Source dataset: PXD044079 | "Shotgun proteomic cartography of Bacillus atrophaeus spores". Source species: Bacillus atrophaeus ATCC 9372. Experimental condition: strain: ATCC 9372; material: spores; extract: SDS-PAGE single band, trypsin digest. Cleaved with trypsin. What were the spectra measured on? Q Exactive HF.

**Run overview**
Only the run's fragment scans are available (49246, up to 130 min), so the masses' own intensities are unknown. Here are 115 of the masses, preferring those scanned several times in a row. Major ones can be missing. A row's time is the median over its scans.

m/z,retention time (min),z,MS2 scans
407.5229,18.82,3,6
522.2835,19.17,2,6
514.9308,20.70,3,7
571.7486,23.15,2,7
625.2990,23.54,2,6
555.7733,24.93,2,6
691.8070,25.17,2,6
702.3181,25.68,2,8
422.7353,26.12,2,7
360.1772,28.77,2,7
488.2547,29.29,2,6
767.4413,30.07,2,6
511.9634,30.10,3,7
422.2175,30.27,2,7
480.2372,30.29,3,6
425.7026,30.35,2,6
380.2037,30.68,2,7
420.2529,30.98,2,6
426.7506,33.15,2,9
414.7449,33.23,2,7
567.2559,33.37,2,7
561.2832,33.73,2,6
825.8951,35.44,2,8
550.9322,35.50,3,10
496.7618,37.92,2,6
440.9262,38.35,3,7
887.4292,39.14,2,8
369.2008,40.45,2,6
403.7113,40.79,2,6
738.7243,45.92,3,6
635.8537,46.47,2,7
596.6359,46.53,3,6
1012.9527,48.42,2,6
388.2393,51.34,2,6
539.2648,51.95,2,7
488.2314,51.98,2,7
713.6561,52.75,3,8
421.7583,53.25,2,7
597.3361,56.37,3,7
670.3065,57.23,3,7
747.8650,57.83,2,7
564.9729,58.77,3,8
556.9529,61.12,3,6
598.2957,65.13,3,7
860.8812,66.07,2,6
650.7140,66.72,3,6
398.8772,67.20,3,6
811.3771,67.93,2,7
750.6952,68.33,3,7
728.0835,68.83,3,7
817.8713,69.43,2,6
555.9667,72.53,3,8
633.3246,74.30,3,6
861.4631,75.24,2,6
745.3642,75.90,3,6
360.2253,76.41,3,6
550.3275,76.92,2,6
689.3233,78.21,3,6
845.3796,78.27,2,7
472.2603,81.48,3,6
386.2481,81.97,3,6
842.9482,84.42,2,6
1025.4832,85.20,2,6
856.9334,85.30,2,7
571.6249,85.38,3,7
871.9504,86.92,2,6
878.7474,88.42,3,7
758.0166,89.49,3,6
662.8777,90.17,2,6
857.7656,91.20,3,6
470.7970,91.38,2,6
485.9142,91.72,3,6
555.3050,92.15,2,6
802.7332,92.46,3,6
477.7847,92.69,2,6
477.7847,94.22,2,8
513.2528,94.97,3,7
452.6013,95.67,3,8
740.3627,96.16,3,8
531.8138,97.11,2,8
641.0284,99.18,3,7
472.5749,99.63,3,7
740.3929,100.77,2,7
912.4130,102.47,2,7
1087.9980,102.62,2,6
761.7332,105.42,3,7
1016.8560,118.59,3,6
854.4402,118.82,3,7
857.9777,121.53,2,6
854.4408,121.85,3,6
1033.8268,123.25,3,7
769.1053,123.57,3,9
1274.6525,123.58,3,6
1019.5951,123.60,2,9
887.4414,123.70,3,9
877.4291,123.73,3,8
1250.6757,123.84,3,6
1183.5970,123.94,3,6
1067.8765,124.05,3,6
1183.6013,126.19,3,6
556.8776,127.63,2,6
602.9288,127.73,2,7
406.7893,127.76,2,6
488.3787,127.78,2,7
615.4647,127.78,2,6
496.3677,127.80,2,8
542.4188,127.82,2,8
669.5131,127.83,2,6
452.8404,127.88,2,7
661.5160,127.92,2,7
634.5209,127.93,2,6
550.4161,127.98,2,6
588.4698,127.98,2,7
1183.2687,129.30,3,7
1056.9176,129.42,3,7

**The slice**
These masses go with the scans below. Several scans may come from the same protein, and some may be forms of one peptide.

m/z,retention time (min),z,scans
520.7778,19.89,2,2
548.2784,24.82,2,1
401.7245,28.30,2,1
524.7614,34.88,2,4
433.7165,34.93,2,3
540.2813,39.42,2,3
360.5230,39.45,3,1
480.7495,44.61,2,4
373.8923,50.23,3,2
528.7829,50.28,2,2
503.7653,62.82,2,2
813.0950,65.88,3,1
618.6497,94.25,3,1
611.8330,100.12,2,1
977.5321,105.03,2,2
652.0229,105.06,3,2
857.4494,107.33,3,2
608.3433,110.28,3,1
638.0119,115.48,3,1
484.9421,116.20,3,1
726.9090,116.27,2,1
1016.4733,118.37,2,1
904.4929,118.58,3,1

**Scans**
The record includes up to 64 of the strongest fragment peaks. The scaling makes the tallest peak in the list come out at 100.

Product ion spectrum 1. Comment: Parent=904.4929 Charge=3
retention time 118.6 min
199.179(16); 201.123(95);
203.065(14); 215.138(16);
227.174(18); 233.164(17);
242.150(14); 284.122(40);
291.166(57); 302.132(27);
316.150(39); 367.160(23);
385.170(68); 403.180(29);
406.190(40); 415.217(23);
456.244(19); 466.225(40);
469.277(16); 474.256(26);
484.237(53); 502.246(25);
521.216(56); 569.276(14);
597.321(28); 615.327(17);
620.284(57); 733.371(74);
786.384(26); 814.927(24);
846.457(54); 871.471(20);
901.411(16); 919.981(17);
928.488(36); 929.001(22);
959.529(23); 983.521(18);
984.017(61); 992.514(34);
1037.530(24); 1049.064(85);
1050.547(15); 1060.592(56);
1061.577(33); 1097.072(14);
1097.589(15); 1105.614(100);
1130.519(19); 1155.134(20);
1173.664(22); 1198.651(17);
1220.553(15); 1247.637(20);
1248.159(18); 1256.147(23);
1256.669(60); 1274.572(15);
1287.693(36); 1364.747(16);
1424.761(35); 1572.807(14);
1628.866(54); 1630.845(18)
Proposed peptide: TVDSVILQNIGFHNITLILVDDGSK
Confidence: very high, 99%
From: Glycosyltransferase (BATR1942_14760, A0ABM5M178)
Interpreted peaks: 1105.614 y20++ | 201.123 b2 | 1049.064 y19++ | 733.371 y7 | 385.170 b4-H2O | 984.017 y18-NH3++ | 291.166 y3 | 620.284 y6 | 521.216 y5 | 1060.592 y10 | 1628.866 y15 | 846.457 y8 | 484.237 b5-H2O | 406.190 y4 | 316.150 b3 | 1287.693 b12 | 928.488 y17++ | 1424.761 b13 | 992.514 y18++ | 403.180 b4 | 597.321 b6-H2O | 302.132 y6-NH3++ | 502.246 b5 | 814.927 y15++ | 1256.147 y23++ | 415.217 y8-NH3++ | 959.529 y9 | 1173.664 y11 | 1155.134 y21++ | 871.471 y16++ | 1247.637 y23-NH3++ | 227.174 internal IL | 983.521 y18-H2O++ | 1198.651 y22++ | 615.327 b6 | 919.981 y17-NH3++ | 199.179 internal IL-CO | 215.138 internal IT | 1097.072 y20-NH3++ | 242.150 internal LQ | 203.065 internal DS

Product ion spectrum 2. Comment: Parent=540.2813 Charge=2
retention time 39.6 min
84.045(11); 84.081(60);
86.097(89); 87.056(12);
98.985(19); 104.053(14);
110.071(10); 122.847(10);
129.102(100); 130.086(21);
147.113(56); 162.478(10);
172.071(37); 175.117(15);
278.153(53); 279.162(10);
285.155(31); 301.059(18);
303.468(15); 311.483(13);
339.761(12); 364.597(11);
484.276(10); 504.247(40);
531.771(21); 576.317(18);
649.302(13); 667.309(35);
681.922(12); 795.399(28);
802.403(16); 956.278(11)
Proposed peptide: NGIKYPEMK
Confidence: very high, 99%
From: Glycosyltransferase (BATR1942_14760, A0ABM5M178)
Interpreted peaks: 129.102 y1-H2O | 86.097 imm. L/I | 84.081 imm. K-NH3 | 147.113 y1 | 278.153 y2 | 504.247 y4 | 172.071 b2 | 667.309 y5 | 285.155 b3 | 795.399 y6 | 130.086 y1-NH3 | 531.771 parent-NH3++ | 576.317 b5 | 802.403 b7 | 104.053 imm. M | 649.302 y5-H2O | 87.056 a1 | 84.045 imm. E-H2O

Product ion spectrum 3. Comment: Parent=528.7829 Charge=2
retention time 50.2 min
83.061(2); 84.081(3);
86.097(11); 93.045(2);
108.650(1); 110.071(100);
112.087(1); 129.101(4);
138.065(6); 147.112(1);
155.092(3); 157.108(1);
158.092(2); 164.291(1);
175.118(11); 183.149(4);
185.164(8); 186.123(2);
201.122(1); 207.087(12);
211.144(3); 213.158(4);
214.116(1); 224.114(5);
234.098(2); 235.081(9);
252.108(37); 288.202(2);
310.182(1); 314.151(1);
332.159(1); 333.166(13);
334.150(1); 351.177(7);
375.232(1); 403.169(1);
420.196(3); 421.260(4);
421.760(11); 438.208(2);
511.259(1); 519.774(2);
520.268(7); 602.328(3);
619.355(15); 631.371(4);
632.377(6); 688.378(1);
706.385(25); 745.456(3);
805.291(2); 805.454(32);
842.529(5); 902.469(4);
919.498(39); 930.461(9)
Proposed peptide: HNVSPFSIR
Confidence: very high, 99%
From: Glycosyltransferase (BATR1942_14760, A0ABM5M178)
Interpreted peaks: 110.071 imm. H | 919.498 y8 | 252.108 b2 | 805.454 y7 | 706.385 y6 | 619.355 y5 | 333.166 b3-H2O | 86.097 imm. L/I | 175.118 y1 | 235.081 b2-NH3 | 351.177 b3 | 520.268 parent-NH3++ | 224.114 a2 | 902.469 y8-NH3 | 420.196 b4-H2O | 602.328 y5-NH3 | 186.123 internal NV-CO | 438.208 b4 | 158.092 y1-NH3 | 519.774 parent-H2O++ | 234.098 b2-H2O | 288.202 y2 | 314.151 internal SPF-H2O | 214.116 internal NV | 334.150 b3-NH3 | 157.108 y1-H2O | 688.378 y6-H2O | 112.087 imm. R-NH3 | 375.232 y3 | 310.182 y5++ | 201.122 internal SI | 332.159 internal SPF

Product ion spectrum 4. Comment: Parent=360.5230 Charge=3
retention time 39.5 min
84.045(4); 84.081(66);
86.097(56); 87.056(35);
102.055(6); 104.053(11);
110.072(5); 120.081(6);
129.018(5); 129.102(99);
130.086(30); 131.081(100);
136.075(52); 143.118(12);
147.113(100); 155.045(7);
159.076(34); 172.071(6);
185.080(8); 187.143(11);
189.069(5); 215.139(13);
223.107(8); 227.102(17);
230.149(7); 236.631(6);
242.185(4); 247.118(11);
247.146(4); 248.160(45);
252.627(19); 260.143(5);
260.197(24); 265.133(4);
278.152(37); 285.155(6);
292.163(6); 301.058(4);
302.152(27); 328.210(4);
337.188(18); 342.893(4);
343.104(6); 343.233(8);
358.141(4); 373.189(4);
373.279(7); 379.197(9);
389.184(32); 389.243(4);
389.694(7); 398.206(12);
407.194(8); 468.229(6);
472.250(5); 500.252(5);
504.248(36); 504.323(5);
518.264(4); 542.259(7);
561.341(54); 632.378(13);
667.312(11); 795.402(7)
The same neutral mass as scan 2, in a different charge state and at about the same time. The peaks in common include that scan's b2, b3, y1, y2, y4, y5 and y6.
Proposed peptide: NGIKYPEMK
Confidence: very high, 99%
From: Glycosyltransferase (BATR1942_14760, A0ABM5M178)
Interpreted peaks: 147.113 y1 | 129.102 y1-H2O | 84.081 imm. K-NH3 | 86.097 imm. L/I | 136.075 imm. Y | 278.152 y2 | 504.248 y4 | 87.056 a1 | 389.184 y3-H2O | 130.086 y1-NH3 | 252.627 y4++ | 337.188 b6++ | 227.102 internal PE | 398.206 y6++ | 104.053 imm. M | 667.312 y5 | 407.194 y3 | 155.045 b2-NH3 | 795.402 y6 | 389.694 y6-NH3++ | 285.155 b3 | 102.055 imm. E | 292.163 internal KY | 172.071 b2 | 260.143 y2-H2O | 84.045 imm. E-H2O | 242.185 internal IK | 358.141 internal PEM

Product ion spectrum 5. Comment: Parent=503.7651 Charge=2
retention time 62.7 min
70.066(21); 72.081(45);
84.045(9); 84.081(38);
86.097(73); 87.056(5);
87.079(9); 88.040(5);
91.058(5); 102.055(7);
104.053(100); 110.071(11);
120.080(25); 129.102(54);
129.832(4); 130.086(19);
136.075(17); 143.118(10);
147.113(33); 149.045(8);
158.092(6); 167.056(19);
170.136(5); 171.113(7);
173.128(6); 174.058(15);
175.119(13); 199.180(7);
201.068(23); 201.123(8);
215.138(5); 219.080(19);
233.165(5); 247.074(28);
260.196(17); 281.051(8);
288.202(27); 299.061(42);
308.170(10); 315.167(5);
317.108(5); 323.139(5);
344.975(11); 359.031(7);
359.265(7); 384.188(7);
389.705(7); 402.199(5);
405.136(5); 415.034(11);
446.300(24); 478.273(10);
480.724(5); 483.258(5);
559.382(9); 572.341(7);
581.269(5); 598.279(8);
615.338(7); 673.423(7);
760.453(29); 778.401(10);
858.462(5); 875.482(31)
Proposed peptide: MDSNISVLK
Confidence: very high, 99%
From: Glycosyltransferase (BATR1942_14760, A0ABM5M178)
Interpreted peaks: 104.053 imm. M | 86.097 imm. L/I | 129.102 y1-H2O | 72.081 imm. V | 84.081 imm. K-NH3 | 147.113 y1 | 875.482 y8 | 760.453 y7 | 247.074 b2 | 446.300 y4 | 219.080 a2 | 130.086 y1-NH3 | 260.196 y2 | 559.382 y5 | 201.123 internal IS | 673.423 y6 | 359.265 y3 | 173.128 internal IS-CO | 858.462 y8-NH3 | 87.056 imm. N | 317.108 internal DSN | 215.138 y4-NH3++ | 402.199 internal SNIS | 88.040 imm. D | 315.167 internal SNI

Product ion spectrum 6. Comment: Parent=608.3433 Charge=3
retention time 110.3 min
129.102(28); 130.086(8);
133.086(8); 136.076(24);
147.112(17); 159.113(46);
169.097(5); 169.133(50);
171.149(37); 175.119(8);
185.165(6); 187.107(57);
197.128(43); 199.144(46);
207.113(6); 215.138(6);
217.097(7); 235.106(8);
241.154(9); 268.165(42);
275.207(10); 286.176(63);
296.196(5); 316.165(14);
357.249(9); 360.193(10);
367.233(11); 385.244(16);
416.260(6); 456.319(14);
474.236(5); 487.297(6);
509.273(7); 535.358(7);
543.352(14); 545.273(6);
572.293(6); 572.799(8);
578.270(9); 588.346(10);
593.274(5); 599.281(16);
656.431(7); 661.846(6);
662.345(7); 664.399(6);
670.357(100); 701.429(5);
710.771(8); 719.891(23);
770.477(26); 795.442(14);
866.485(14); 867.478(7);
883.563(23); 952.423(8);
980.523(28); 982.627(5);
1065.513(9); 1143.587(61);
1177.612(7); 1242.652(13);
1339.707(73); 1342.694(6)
Proposed peptide: VSVVVPVYNAMEFLKK
Confidence: very high, 99%
From: Glycosyltransferase (BATR1942_14760, A0ABM5M178)
Interpreted peaks: 670.357 y11++ | 1339.707 y11 | 286.176 b3 | 1143.587 y9 | 187.107 b2 | 169.133 internal VP-CO | 199.144 internal VV | 159.113 a2 | 197.128 internal VP | 268.165 b3-H2O | 171.149 internal VV-CO | 129.102 y1-H2O | 980.523 y8 | 136.076 imm. Y | 719.891 y12++ | 147.112 y1 | 385.244 b4 | 866.485 y7 | 795.442 y6 | 1242.652 y10 | 367.233 b4-H2O | 275.207 y2 | 360.193 internal PVY | 357.249 a4 | 130.086 y1-NH3 | 572.799 y9++ 13C | 662.345 y11-NH3++ 13C | 535.358 y4 | 664.399 y5 | 545.273 internal PVYNA | 572.293 y9++ | 661.846 y11-NH3++ | 296.196 internal VVP | 169.097 b2-H2O | 474.236 internal PVYN

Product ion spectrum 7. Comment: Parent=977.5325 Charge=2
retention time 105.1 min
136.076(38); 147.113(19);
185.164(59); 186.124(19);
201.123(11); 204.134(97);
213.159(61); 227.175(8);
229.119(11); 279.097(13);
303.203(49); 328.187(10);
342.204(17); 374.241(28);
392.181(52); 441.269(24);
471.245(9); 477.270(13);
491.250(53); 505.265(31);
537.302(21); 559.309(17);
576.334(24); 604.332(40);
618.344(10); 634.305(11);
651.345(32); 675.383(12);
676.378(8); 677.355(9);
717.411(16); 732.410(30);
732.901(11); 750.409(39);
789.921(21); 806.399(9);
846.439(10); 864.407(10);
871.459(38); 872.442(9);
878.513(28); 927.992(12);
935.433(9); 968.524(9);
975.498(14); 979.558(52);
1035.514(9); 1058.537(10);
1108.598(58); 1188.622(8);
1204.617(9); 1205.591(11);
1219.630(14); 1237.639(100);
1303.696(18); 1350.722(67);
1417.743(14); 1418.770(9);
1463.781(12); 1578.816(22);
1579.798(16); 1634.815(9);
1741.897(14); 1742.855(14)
Proposed peptide: VLYDLLEETKVNYAVGK
Confidence: very high, 99%
From: Glycosyltransferase (BATR1942_14760, A0ABM5M178)
Interpreted peaks: 1237.639 y11 | 204.134 y2 | 1350.722 y12 | 213.159 b2 | 185.164 a2 | 1108.598 y10 | 491.250 b4 | 979.558 y9 | 392.181 internal LYD | 303.203 y3 | 604.332 b5 | 750.409 y7 | 871.459 y15++ | 136.076 imm. Y | 651.345 y6 | 505.265 internal LYDL | 732.410 y13++ | 878.513 y8 | 374.241 y4 | 576.334 a5 | 1578.816 y14 | 789.921 y14++ | 537.302 y5 | 186.124 y2-H2O | 147.113 y1 | 1303.696 b11 | 342.204 internal DLL | 717.411 b6 | 975.498 b8 | 1417.743 b12 | 1741.897 y15 | 1219.630 y11-H2O | 279.097 internal YD | 927.992 y16++ | 229.119 internal DL | 201.123 internal DL-CO | 1058.537 b9-H2O | 471.245 internal DLLE | 968.524 parent-H2O++ | 1634.815 b14-NH3 | 227.175 internal LL

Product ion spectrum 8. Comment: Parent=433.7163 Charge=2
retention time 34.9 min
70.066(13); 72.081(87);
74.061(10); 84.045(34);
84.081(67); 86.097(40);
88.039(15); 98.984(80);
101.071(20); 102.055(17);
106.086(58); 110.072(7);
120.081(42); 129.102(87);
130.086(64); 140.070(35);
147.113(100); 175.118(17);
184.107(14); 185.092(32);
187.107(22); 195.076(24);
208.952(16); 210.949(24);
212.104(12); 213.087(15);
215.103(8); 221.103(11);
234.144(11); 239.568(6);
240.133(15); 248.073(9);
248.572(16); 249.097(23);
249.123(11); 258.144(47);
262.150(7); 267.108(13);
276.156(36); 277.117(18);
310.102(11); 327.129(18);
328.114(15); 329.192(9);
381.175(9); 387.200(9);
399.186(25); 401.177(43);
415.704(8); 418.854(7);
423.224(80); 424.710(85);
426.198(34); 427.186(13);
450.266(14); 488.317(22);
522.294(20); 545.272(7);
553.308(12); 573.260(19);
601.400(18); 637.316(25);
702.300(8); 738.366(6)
Proposed peptide: QTDVFEK
Confidence: very high, 99%
From: Glycosyltransferase (BATR1942_14760, A0ABM5M178)
Interpreted peaks: 147.113 y1 | 129.102 y1-H2O | 72.081 imm. V | 424.710 parent-H2O++ | 423.224 y3 | 84.081 imm. K-NH3 | 130.086 y1-NH3 | 258.144 y2-H2O | 120.081 imm. F | 276.156 y2 | 426.198 b4-H2O | 84.045 imm. E-H2O | 637.316 y5 | 187.107 internal DV-CO | 101.071 a1 | 522.294 y4 | 573.260 b5-H2O | 327.129 b3-H2O | 277.117 internal FE | 102.055 imm. E | 328.114 b3-NH3 | 88.039 imm. D | 213.087 b2-NH3 | 427.186 b4-NH3 | 212.104 b2-H2O | 249.123 internal FE-CO | 74.061 imm. T | 215.103 internal DV | 738.366 y6

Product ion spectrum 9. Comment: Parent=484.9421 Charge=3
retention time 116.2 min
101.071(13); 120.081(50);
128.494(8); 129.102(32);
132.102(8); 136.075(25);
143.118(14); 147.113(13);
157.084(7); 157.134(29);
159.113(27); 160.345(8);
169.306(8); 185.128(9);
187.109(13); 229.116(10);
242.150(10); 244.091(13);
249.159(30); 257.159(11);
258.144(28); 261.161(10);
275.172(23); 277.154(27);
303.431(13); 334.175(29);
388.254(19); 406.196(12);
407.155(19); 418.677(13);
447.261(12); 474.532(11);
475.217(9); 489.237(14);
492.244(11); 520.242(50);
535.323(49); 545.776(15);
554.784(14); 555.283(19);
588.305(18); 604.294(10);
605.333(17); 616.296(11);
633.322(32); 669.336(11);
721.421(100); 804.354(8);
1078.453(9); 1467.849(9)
Proposed peptide: LYENIVSVFLQK
Confidence: very high, 99%
From: Glycosyltransferase (BATR1942_14760, A0ABM5M178)
Interpreted peaks: 721.421 y6 | 120.081 imm. F | 520.242 b4 | 535.323 y4 | 129.102 y1-H2O | 633.322 b5 | 249.159 a2 | 334.175 internal SVF | 258.144 y2-NH3 | 159.113 internal VS-CO | 277.154 b2 | 136.075 imm. Y | 275.172 y2 | 407.155 internal YEN | 388.254 y3 | 244.091 internal EN | 101.071 imm. Q | 147.113 y1 | 187.109 internal VS | 447.261 internal SVFL | 406.196 b3 | 616.296 b5-NH3 | 492.244 a4 | 257.159 y2-H2O | 261.161 internal FL | 242.150 internal LQ

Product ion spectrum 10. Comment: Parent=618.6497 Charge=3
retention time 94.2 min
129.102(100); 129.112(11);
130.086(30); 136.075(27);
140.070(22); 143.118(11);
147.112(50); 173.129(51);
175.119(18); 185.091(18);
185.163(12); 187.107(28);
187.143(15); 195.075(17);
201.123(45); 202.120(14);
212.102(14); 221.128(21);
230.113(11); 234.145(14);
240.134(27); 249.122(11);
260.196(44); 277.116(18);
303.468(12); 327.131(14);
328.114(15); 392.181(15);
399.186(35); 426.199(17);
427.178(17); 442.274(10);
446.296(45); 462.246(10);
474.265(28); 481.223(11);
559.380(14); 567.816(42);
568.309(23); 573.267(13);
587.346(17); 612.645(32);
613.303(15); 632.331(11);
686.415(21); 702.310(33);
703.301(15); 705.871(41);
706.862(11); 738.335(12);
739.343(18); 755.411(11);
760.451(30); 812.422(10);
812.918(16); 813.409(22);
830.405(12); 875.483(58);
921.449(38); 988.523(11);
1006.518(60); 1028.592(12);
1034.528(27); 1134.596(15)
Against scan 5, this peptide measures about 847.41 Da heavier. Recurring here: that scan's y1, y2, y4, y5, y7 and y8.
Proposed peptide: QTDVFEKMDSNISVLK
Confidence: very high, 99%
From: Glycosyltransferase (BATR1942_14760, A0ABM5M178)
Interpreted peaks: 129.102 y1-H2O | 1006.518 y9 | 875.483 y8 | 173.129 internal IS-CO | 147.112 y1 | 446.296 y4 | 201.123 internal IS | 260.196 y2 | 567.816 y10++ | 705.871 y12++ | 702.310 b6-H2O | 612.645 parent-H2O+++ | 760.451 y7 | 130.086 y1-NH3 | 187.107 internal SV | 739.343 b13-H2O++ | 277.116 internal FE | 427.178 b4-NH3 | 426.199 b4-H2O | 812.918 y14++ | 328.114 b3-NH3 | 703.301 b6-NH3 | 559.380 y5 | 212.102 b2-H2O | 202.120 a2 | 327.131 b3-H2O | 573.267 b5-H2O | 830.405 b7-H2O | 988.523 y9-H2O | 230.113 b2 | 481.223 b8-H2O++ | 755.411 y13++ | 249.122 internal FE-CO | 632.331 y11++

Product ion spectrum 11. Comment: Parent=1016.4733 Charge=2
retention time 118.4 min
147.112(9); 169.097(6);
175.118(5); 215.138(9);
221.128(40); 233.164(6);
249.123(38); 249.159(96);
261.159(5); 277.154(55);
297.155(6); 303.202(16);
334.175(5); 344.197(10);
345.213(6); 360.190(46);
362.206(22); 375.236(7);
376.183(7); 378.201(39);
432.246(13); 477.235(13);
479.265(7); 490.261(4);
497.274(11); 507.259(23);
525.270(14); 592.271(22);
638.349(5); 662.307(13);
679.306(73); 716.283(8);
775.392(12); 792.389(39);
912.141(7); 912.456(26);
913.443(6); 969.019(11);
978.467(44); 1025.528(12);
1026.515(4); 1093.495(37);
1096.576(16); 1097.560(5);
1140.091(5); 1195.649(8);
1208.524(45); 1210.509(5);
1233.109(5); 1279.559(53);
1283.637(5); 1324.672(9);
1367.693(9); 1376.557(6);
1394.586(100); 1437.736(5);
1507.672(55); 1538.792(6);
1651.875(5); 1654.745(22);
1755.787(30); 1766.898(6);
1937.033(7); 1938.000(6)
Proposed peptide: YITFLDADDWLSC[+57.0215]EGVK
Confidence: very high, 99%
From: Glycosyltransferase (BATR1942_14760, A0ABM5M178)
Interpreted peaks: 1394.586 y12 | 249.159 a2 | 679.306 y6 | 1507.672 y13 | 277.154 b2 | 1279.559 y11 | 360.190 b3-H2O | 1208.524 y10 | 978.467 y8 | 221.128 internal TF-CO | 378.201 b3 | 792.389 y7 | 249.123 internal TF | 1093.495 y9 | 1755.787 y15 | 507.259 b4-H2O | 592.271 y5 | 1654.745 y14 | 362.206 internal ITF | 303.202 y3 | 525.270 b4 | 477.235 internal TFLD | 432.246 y4 | 497.274 a4 | 344.197 internal ITF-H2O | 215.138 internal IT | 147.112 y1 | 376.183 internal FLD | 233.164 internal FL-CO | 261.159 internal FL | 638.349 b5
Further peaks fit a co-eluting peptide: VSQPATGENEVGIDLTLEVALHLGDDTVR [z=3] - 175.118 y1 | 375.236 y3 | 490.261 y4 | 662.307 y6 | 775.392 y7 | 912.456 y8 | 1025.528 y9 | 1096.576 y10 | 1937.033 y18

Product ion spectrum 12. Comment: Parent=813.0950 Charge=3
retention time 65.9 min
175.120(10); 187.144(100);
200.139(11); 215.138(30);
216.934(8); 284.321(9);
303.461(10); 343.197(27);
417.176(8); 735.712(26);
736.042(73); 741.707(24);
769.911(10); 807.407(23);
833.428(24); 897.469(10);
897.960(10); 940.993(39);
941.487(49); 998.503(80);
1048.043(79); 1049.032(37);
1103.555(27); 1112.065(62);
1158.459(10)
Proposed peptide: TIQVDSKQETVIGRYESSQIR
Confidence: high, 90%
From: Glycosyltransferase (BATR1942_14760, A0ABM5M178)
Interpreted peaks: 187.144 a2 | 998.503 y17++ | 1048.043 y18++ | 1112.065 y19++ | 941.487 y16++ 13C | 940.993 y16++ | 215.138 b2 | 343.197 b3 | 1103.555 y19-NH3++ | 833.428 y14++ | 807.407 parent-NH3+++ | 897.469 y15++ | 175.120 y1 | 769.911 b14-NH3++

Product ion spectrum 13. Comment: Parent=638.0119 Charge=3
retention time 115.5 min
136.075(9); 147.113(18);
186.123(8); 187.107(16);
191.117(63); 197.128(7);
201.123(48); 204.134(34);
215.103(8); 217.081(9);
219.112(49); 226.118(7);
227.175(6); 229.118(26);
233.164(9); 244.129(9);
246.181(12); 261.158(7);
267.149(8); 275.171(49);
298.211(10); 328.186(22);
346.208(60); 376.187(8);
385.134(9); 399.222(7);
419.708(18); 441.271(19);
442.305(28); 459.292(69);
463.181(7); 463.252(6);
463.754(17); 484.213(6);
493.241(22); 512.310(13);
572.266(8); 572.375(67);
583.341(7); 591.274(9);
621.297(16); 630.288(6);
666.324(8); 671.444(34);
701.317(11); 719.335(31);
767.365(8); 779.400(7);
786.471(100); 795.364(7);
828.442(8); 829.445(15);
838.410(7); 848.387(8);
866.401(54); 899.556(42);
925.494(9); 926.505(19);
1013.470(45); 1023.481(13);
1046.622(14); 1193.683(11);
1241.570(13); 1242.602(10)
Proposed peptide: FAEDKQFFIDVILAAGK
Confidence: very high, 99%
From: Glycosyltransferase (BATR1942_14760, A0ABM5M178)
Interpreted peaks: 786.471 y8 | 459.292 y5 | 572.375 y6 | 191.117 a2 | 346.208 y4 | 866.401 b7 | 219.112 b2 | 275.171 y3 | 201.123 internal ID-CO | 1013.470 b8 | 899.556 y9 | 204.134 y2 | 671.444 y7 | 719.335 b6 | 229.118 internal ID | 328.186 internal IDV | 441.271 y9-H2O++ | 147.113 y1 | 187.107 y2-NH3 | 621.297 b10++ | 1046.622 y10 | 1241.570 b10 | 701.317 b6-H2O | 1193.683 y11 | 298.211 internal ILA | 591.274 b5 | 233.164 internal FI-CO | 244.129 internal DK | 215.103 internal DV | 848.387 b7-H2O | 376.187 internal FID | 186.123 y2-H2O | 463.181 b4 | 838.410 a7 | 261.158 internal FI | 227.175 internal IL

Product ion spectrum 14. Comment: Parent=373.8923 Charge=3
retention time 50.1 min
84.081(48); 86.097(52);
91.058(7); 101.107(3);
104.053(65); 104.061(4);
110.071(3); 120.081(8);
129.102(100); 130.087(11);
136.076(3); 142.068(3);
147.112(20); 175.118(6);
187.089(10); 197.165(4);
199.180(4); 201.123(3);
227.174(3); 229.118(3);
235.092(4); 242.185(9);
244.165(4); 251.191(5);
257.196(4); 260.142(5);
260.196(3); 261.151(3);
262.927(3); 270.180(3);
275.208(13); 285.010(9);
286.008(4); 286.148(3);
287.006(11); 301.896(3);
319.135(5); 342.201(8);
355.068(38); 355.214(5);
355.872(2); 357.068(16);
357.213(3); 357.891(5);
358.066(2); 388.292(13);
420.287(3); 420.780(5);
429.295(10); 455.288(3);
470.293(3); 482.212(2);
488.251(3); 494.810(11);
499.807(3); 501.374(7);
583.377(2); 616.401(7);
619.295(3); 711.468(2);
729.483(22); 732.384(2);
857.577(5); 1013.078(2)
Proposed peptide: MMKLDIIKK
Confidence: very high, 99%
From: Glycosyltransferase (BATR1942_14760, A0ABM5M178)
Interpreted peaks: 129.102 y1-H2O | 104.053 imm. M | 86.097 imm. L/I | 84.081 imm. K-NH3 | 729.483 y6 | 147.112 y1 | 275.208 y2 | 388.292 y3 | 130.087 y1-NH3 | 494.810 y8++ | 187.089 b3-H2O++ | 429.295 y7++ | 242.185 internal KL | 342.201 internal LDI | 616.401 y5 | 501.374 y4 | 260.142 internal MK | 251.191 y4++ | 857.577 y7 | 420.780 y7-NH3++ | 257.196 y2-H2O | 235.092 a2 | 199.180 internal II-CO | 101.107 imm. K | 229.118 internal LD | 619.295 b5 | 488.251 internal MKLD | 455.288 internal LDII | 420.287 y7-H2O++ | 227.174 internal II | 470.293 internal KLDI | 201.123 internal LD-CO | 357.213 internal KLD | 711.468 y6-H2O | 732.384 b6

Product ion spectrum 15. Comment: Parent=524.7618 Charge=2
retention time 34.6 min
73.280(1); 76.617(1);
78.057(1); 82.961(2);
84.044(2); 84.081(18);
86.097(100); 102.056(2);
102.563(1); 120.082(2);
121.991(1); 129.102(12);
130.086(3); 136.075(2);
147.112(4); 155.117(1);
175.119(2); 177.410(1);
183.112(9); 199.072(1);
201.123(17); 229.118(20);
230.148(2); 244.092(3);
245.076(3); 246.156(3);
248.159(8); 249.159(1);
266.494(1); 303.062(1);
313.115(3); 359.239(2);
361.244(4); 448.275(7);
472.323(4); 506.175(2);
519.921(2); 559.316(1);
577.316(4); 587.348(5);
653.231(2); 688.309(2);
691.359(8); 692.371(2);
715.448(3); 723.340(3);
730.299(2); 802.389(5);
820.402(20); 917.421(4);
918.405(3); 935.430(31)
Proposed peptide: IDENESLTK
Confidence: very high, 99%
From: Glycosyltransferase (BATR1942_14760, A0ABM5M178)
Interpreted peaks: 86.097 imm. L/I | 935.430 y8 | 229.118 b2 | 820.402 y7 | 84.081 imm. K-NH3 | 201.123 a2 | 129.102 y1-H2O | 691.359 y6 | 248.159 y2 | 448.275 y4 | 802.389 y7-H2O | 361.244 y3 | 147.112 y1 | 577.316 y5 | 917.421 y8-H2O | 130.086 y1-NH3 | 918.405 y8-NH3 | 245.076 internal DE | 244.092 internal EN | 102.056 imm. E | 84.044 imm. E-H2O | 230.148 y2-H2O
Further peaks fit a co-eluting peptide: KADGDQDEKDLLAR [z=3] - 175.119 y1 | 246.156 y2 | 359.239 y3 | 472.323 y4 | 587.348 y5 | 715.448 y6 | 730.299 b7

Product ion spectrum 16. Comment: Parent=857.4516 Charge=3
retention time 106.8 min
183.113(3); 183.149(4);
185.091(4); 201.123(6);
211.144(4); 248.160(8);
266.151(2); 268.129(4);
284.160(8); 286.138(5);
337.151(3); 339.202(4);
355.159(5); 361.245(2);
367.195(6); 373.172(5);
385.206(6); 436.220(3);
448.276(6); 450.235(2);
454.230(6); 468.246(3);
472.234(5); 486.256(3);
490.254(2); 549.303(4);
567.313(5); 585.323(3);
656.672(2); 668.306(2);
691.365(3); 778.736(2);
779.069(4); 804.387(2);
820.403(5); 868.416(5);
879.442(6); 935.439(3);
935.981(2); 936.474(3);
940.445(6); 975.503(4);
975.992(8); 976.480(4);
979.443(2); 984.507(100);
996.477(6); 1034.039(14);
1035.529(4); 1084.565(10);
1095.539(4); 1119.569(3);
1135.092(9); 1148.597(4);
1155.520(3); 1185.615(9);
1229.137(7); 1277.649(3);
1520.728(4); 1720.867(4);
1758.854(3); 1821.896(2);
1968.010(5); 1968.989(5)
Against scan 15, this peptide measures about 1521.82 Da heavier. Recurring here: that scan's y2, y3, y4, y6, y7 and y8.
Proposed peptide: ISTTTVPIYYLNRIDENESLTK
Confidence: very high, 99%
From: Glycosyltransferase (BATR1942_14760, A0ABM5M178)
Interpreted peaks: 984.507 y16++ | 1034.039 y17++ | 1084.565 y18++ | 1185.615 y20++ | 1135.092 y19++ | 975.992 y16-NH3++ | 248.160 y2 | 284.160 b3-H2O | 1229.137 y21++ | 385.206 b4-H2O | 448.276 y4 | 201.123 b2 | 879.442 y14++ | 1968.010 y16 | 820.403 y7 | 183.149 internal PI-CO | 975.503 y16-H2O++ | 211.144 internal PI | 486.256 b5-H2O | 935.439 y8 | 691.365 y6 | 585.323 b6-H2O | 183.113 b2-H2O | 361.245 y3 | 935.981 y15++

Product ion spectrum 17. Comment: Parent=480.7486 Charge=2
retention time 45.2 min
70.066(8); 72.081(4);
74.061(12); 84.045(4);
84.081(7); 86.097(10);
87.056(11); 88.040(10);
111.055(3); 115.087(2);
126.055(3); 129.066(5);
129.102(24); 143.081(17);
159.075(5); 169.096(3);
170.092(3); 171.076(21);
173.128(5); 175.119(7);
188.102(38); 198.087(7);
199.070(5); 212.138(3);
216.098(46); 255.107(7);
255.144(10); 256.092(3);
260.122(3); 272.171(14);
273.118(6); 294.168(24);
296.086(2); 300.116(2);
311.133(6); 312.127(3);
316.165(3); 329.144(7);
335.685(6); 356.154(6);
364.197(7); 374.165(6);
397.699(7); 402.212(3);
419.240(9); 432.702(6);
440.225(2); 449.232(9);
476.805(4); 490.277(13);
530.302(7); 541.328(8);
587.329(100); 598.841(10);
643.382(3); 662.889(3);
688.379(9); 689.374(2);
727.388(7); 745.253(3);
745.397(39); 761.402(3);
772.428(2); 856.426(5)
Proposed peptide: NTGTPAFPR
Confidence: very high, 99%
From: Glycosyltransferase (BATR1942_14760, A0ABM5M178)
Interpreted peaks: 587.329 y5 | 216.098 b2 | 745.397 y7 | 188.102 a2 | 294.168 y5++ | 272.171 y2 | 490.277 y4 | 74.061 imm. T | 87.056 a1 | 255.144 y2-NH3 | 419.240 y3 | 688.379 y6 | 70.066 imm. P | 727.388 y7-H2O | 364.197 y7-H2O++ | 175.119 y1 | 255.107 b3-H2O | 198.087 b2-H2O | 356.154 b4-H2O | 335.685 y6-H2O++ | 273.118 b3 | 374.165 b4 | 199.070 b2-NH3 | 159.075 internal TG | 256.092 b3-NH3 | 316.165 internal PAF | 260.122 internal TGT | 169.096 internal PA | 402.212 y3-NH3

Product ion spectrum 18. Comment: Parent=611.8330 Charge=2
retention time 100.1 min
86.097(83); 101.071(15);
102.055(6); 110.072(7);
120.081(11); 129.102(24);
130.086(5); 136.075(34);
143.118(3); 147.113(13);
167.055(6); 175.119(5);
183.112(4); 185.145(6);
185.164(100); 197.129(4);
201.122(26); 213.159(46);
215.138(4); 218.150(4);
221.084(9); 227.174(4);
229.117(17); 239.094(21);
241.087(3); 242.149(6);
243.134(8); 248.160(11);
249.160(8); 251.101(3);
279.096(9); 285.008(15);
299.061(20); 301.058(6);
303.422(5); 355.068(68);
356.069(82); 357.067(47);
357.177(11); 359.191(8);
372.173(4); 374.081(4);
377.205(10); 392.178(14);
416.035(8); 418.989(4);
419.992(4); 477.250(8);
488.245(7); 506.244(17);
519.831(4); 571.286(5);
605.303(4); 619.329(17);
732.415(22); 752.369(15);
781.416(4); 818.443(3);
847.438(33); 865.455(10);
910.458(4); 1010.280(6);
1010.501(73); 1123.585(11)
Compared with scan 7, the neutral mass is about 731.40 Da lighter. Shared peaks include scan 7's b2 and y1. Shifted by that mass: that scan's y9 to 248.160 (y2 here), y10 to 377.205 (y3 here), y11 to 506.244 (y4 here), y12 to 619.329 (y5 here), y15 to 1010.501 (y8 here).
Proposed peptide: VLYDLLEETK
Confidence: very high, 99%
From: Glycosyltransferase (BATR1942_14760, A0ABM5M178)
Interpreted peaks: 185.164 a2 | 86.097 imm. L/I | 1010.501 y8 | 213.159 b2 | 136.075 imm. Y | 847.438 y7 | 201.122 internal DL-CO | 129.102 y1-H2O | 732.415 y6 | 506.244 y4 | 619.329 y5 | 229.117 internal DL | 392.178 internal LYD | 147.113 y1 | 1123.585 y9 | 248.160 y2 | 377.205 y3 | 279.096 internal YD | 359.191 y3-H2O | 243.134 internal LE | 102.055 imm. E | 130.086 y1-NH3 | 215.138 internal LE-CO | 227.174 internal LL | 372.173 internal LEE | 251.101 internal YD-CO

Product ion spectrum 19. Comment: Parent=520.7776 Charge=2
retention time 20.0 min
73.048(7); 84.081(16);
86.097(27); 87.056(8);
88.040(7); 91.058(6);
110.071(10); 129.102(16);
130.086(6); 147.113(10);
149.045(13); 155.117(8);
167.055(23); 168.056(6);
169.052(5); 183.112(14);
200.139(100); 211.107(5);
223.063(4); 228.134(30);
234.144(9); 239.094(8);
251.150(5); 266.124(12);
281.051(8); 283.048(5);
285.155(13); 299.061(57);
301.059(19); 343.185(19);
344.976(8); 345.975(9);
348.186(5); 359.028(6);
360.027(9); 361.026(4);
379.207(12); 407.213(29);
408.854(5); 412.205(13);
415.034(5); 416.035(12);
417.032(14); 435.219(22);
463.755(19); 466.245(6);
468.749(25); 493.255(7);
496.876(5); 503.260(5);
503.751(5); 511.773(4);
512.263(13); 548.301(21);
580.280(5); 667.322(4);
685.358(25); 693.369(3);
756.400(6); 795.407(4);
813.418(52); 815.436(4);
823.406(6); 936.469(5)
Proposed peptide: NLGAHLSNSK
Confidence: very high, 99%
From: Glycosyltransferase (BATR1942_14760, A0ABM5M178)
Interpreted peaks: 200.139 a2 | 813.418 y8 | 228.134 b2 | 407.213 y8++ | 86.097 imm. L/I | 685.358 y6 | 435.219 y4 | 548.301 y5 | 343.185 y6++ | 463.755 y9++ | 129.102 y1-H2O | 84.081 imm. K-NH3 | 512.263 parent-NH3++ | 285.155 b3 | 266.124 internal GAH | 379.207 internal LGAH | 110.071 imm. H | 147.113 y1 | 234.144 y2 | 87.056 a1 | 493.255 b5 | 756.400 y7 | 130.086 y1-NH3 | 211.107 b2-NH3 | 251.150 internal HL | 348.186 y3 | 795.407 y8-H2O | 511.773 parent-H2O++ | 693.369 b7

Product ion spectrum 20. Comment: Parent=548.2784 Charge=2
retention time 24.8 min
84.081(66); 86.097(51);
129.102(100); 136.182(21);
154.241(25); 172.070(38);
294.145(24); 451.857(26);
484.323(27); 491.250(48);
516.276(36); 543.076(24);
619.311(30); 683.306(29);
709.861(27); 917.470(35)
Against scan 2, the neutral mass is about 15.99 Da heavier. The peaks in common include scan 2's b2. Shifted by that mass: that scan's y2 to 294.145, y5 to 683.306.
Proposed peptide: NGIKYPEM[+15.9949]K
Confidence: very high, 99%
From: Glycosyltransferase (BATR1942_14760, A0ABM5M178)
Interpreted peaks: 129.102 y1-H2O | 84.081 imm. K-NH3 | 86.097 imm. L/I | 491.250 y8++ | 172.070 b2 | 516.276 parent-CH4SO++ | 619.311 y5-CH4SO | 683.306 y5 | 294.145 y2

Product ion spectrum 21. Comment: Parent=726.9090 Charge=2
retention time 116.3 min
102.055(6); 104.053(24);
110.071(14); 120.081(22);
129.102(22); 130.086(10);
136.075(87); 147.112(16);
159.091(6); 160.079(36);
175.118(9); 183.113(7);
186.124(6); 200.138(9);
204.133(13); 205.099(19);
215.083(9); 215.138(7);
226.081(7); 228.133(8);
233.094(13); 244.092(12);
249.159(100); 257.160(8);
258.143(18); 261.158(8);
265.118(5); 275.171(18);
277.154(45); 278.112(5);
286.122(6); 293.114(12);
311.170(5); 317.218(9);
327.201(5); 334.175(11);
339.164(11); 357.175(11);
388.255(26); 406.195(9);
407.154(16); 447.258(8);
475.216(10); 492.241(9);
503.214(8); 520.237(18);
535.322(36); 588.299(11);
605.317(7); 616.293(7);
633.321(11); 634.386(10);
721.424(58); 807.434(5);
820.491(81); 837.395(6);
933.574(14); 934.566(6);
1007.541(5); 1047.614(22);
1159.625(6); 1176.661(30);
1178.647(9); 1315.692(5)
The same neutral mass as scan 9, in a different charge state and at about the same time. The peaks in common include that scan's b3, b4, b5, y1, y2, y3, y4 and y6.
Proposed peptide: LYENIVSVFLQK
Confidence: very high, 99%
From: Glycosyltransferase (BATR1942_14760, A0ABM5M178)
Interpreted peaks: 249.159 a2 | 136.075 imm. Y | 820.491 y7 | 721.424 y6 | 277.154 b2 | 535.322 y4 | 1176.661 y10 | 388.255 y3 | 129.102 y1-H2O | 120.081 imm. F | 1047.614 y9 | 275.171 y2 | 258.143 y2-NH3 | 520.237 b4 | 407.154 internal YEN | 147.112 y1 | 933.574 y8 | 244.092 internal EN | 293.114 internal YE | 633.321 b5 | 334.175 internal SVF | 339.164 internal ENI-H2O | 357.175 internal ENI | 634.386 y5 | 130.086 y1-NH3 | 492.241 a4 | 200.138 internal NI-CO | 1178.647 b10 | 406.195 b3 | 261.158 internal FL | 228.133 internal NI | 257.160 y2-H2O | 503.214 b4-NH3 | 447.258 internal SVFL | 616.293 b5-NH3 | 226.081 internal EN-H2O | 102.055 imm. E | 1159.625 y10-NH3 | 327.201 internal NIV | 265.118 internal YE-CO

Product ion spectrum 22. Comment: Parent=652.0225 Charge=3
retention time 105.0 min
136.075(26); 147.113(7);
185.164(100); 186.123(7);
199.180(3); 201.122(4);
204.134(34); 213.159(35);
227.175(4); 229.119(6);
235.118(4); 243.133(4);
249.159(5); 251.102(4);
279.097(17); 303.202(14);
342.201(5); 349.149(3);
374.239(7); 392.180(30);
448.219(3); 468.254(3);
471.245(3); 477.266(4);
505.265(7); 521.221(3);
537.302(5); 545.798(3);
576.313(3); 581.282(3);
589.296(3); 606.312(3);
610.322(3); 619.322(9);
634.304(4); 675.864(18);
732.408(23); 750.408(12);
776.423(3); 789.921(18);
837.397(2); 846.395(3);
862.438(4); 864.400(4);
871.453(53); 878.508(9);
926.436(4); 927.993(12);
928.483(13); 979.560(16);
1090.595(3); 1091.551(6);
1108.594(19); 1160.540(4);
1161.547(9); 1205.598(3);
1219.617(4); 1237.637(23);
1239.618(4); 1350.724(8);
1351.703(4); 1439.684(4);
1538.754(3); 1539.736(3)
The same neutral mass as scan 7, at another charge and at about the same time. Recurring here: scan 7's y9, y10, y11, y12, y13++, y14++, y15++ and y16++.
Proposed peptide: VLYDLLEETKVNYAVGK
Confidence: very high, 99%
From: Glycosyltransferase (BATR1942_14760, A0ABM5M178)
Interpreted peaks: 185.164 a2 | 871.453 y15++ | 213.159 b2 | 204.134 y2 | 392.180 internal LYD | 136.075 imm. Y | 732.408 y13++ | 1237.637 y11 | 1108.594 y10 | 789.921 y14++ | 675.864 y12++ | 279.097 internal YD | 979.560 y9 | 303.202 y3 | 750.408 y7 | 927.993 y16++ | 878.508 y8 | 619.322 y11++ | 1350.724 y12 | 147.113 y1 | 505.265 internal LYDL | 374.239 y4 | 186.123 y2-H2O | 229.119 internal DL | 342.201 internal DLL | 537.302 y5 | 251.102 internal YD-CO | 243.133 internal LE | 201.122 internal DL-CO | 862.438 y15-H2O++ | 227.175 internal LL | 199.180 internal LL-CO | 545.798 y10-H2O++ | 610.322 y11-H2O++ | 448.219 internal VNYA | 471.245 internal DLLE | 1090.595 y10-H2O | 349.149 internal NYA

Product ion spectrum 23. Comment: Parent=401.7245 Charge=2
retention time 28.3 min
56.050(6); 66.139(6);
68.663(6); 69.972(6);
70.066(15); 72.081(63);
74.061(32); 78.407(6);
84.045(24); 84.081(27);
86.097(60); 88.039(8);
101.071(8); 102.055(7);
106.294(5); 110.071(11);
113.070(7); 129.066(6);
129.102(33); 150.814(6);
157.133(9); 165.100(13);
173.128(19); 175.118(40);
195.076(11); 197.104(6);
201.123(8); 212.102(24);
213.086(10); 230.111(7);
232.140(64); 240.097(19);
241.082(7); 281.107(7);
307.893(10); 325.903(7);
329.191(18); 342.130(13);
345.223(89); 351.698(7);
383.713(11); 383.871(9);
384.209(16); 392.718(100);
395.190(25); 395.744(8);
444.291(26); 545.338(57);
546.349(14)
Proposed peptide: QETVIGR
Confidence: very high, 99%
From: Glycosyltransferase (BATR1942_14760, A0ABM5M178)
Interpreted peaks: 392.718 parent-H2O++ | 345.223 y3 | 232.140 y2 | 72.081 imm. V | 86.097 imm. L/I | 545.338 y5 | 175.118 y1 | 74.061 imm. T | 444.291 y4 | 84.045 imm. E-H2O | 173.128 internal TV-CO | 240.097 b2-H2O | 342.130 b3-NH3 | 201.123 internal TV | 101.071 a1 | 241.082 b2-NH3 | 102.055 imm. E | 230.111 a2

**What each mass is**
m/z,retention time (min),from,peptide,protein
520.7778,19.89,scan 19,NLGAHLSNSK,Glycosyltransferase (A0ABM5M178)
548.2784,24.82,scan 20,NGIKYPEM[+15.9949]K,Glycosyltransferase (A0ABM5M178)
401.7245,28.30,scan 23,QETVIGR,Glycosyltransferase (A0ABM5M178)
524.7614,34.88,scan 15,IDENESLTK,Glycosyltransferase (A0ABM5M178)
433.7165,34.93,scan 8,QTDVFEK,Glycosyltransferase (A0ABM5M178)
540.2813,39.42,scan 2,NGIKYPEMK,Glycosyltransferase (A0ABM5M178)
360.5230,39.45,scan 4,NGIKYPEMK,Glycosyltransferase (A0ABM5M178)
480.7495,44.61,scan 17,NTGTPAFPR,Glycosyltransferase (A0ABM5M178)
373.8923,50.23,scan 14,MMKLDIIKK,Glycosyltransferase (A0ABM5M178)
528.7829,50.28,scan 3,HNVSPFSIR,Glycosyltransferase (A0ABM5M178)
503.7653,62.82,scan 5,MDSNISVLK,Glycosyltransferase (A0ABM5M178)
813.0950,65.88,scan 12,TIQVDSKQETVIGRYESSQIR,Glycosyltransferase (A0ABM5M178)
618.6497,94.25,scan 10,QTDVFEKMDSNISVLK,Glycosyltransferase (A0ABM5M178)
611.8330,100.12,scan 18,VLYDLLEETK,Glycosyltransferase (A0ABM5M178)
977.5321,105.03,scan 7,VLYDLLEETKVNYAVGK,Glycosyltransferase (A0ABM5M178)
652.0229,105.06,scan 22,VLYDLLEETKVNYAVGK,Glycosyltransferase (A0ABM5M178)
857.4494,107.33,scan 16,ISTTTVPIYYLNRIDENESLTK,Glycosyltransferase (A0ABM5M178)
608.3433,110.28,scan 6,VSVVVPVYNAMEFLKK,Glycosyltransferase (A0ABM5M178)
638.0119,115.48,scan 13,FAEDKQFFIDVILAAGK,Glycosyltransferase (A0ABM5M178)
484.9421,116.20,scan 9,LYENIVSVFLQK,Glycosyltransferase (A0ABM5M178)
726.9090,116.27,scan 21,LYENIVSVFLQK,Glycosyltransferase (A0ABM5M178)
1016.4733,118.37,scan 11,YITFLDADDWLSC[+57.0215]EGVK,Glycosyltransferase (A0ABM5M178)
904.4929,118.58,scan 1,TVDSVILQNIGFHNITLILVDDGSK,Glycosyltransferase (A0ABM5M178)

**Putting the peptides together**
- Scans 1, 2, 3, 4, 5, 6, 7, 8, 9, 10, 11, 12, 13, 14, 15, 16, 17, 18, 19, 20, 21, 22 and 23: 19 peptides of Glycosyltransferase (BATR1942_14760, A0ABM5M178). These scans cover residues 36-76, 89-183 and 195-267 of its 520 residues.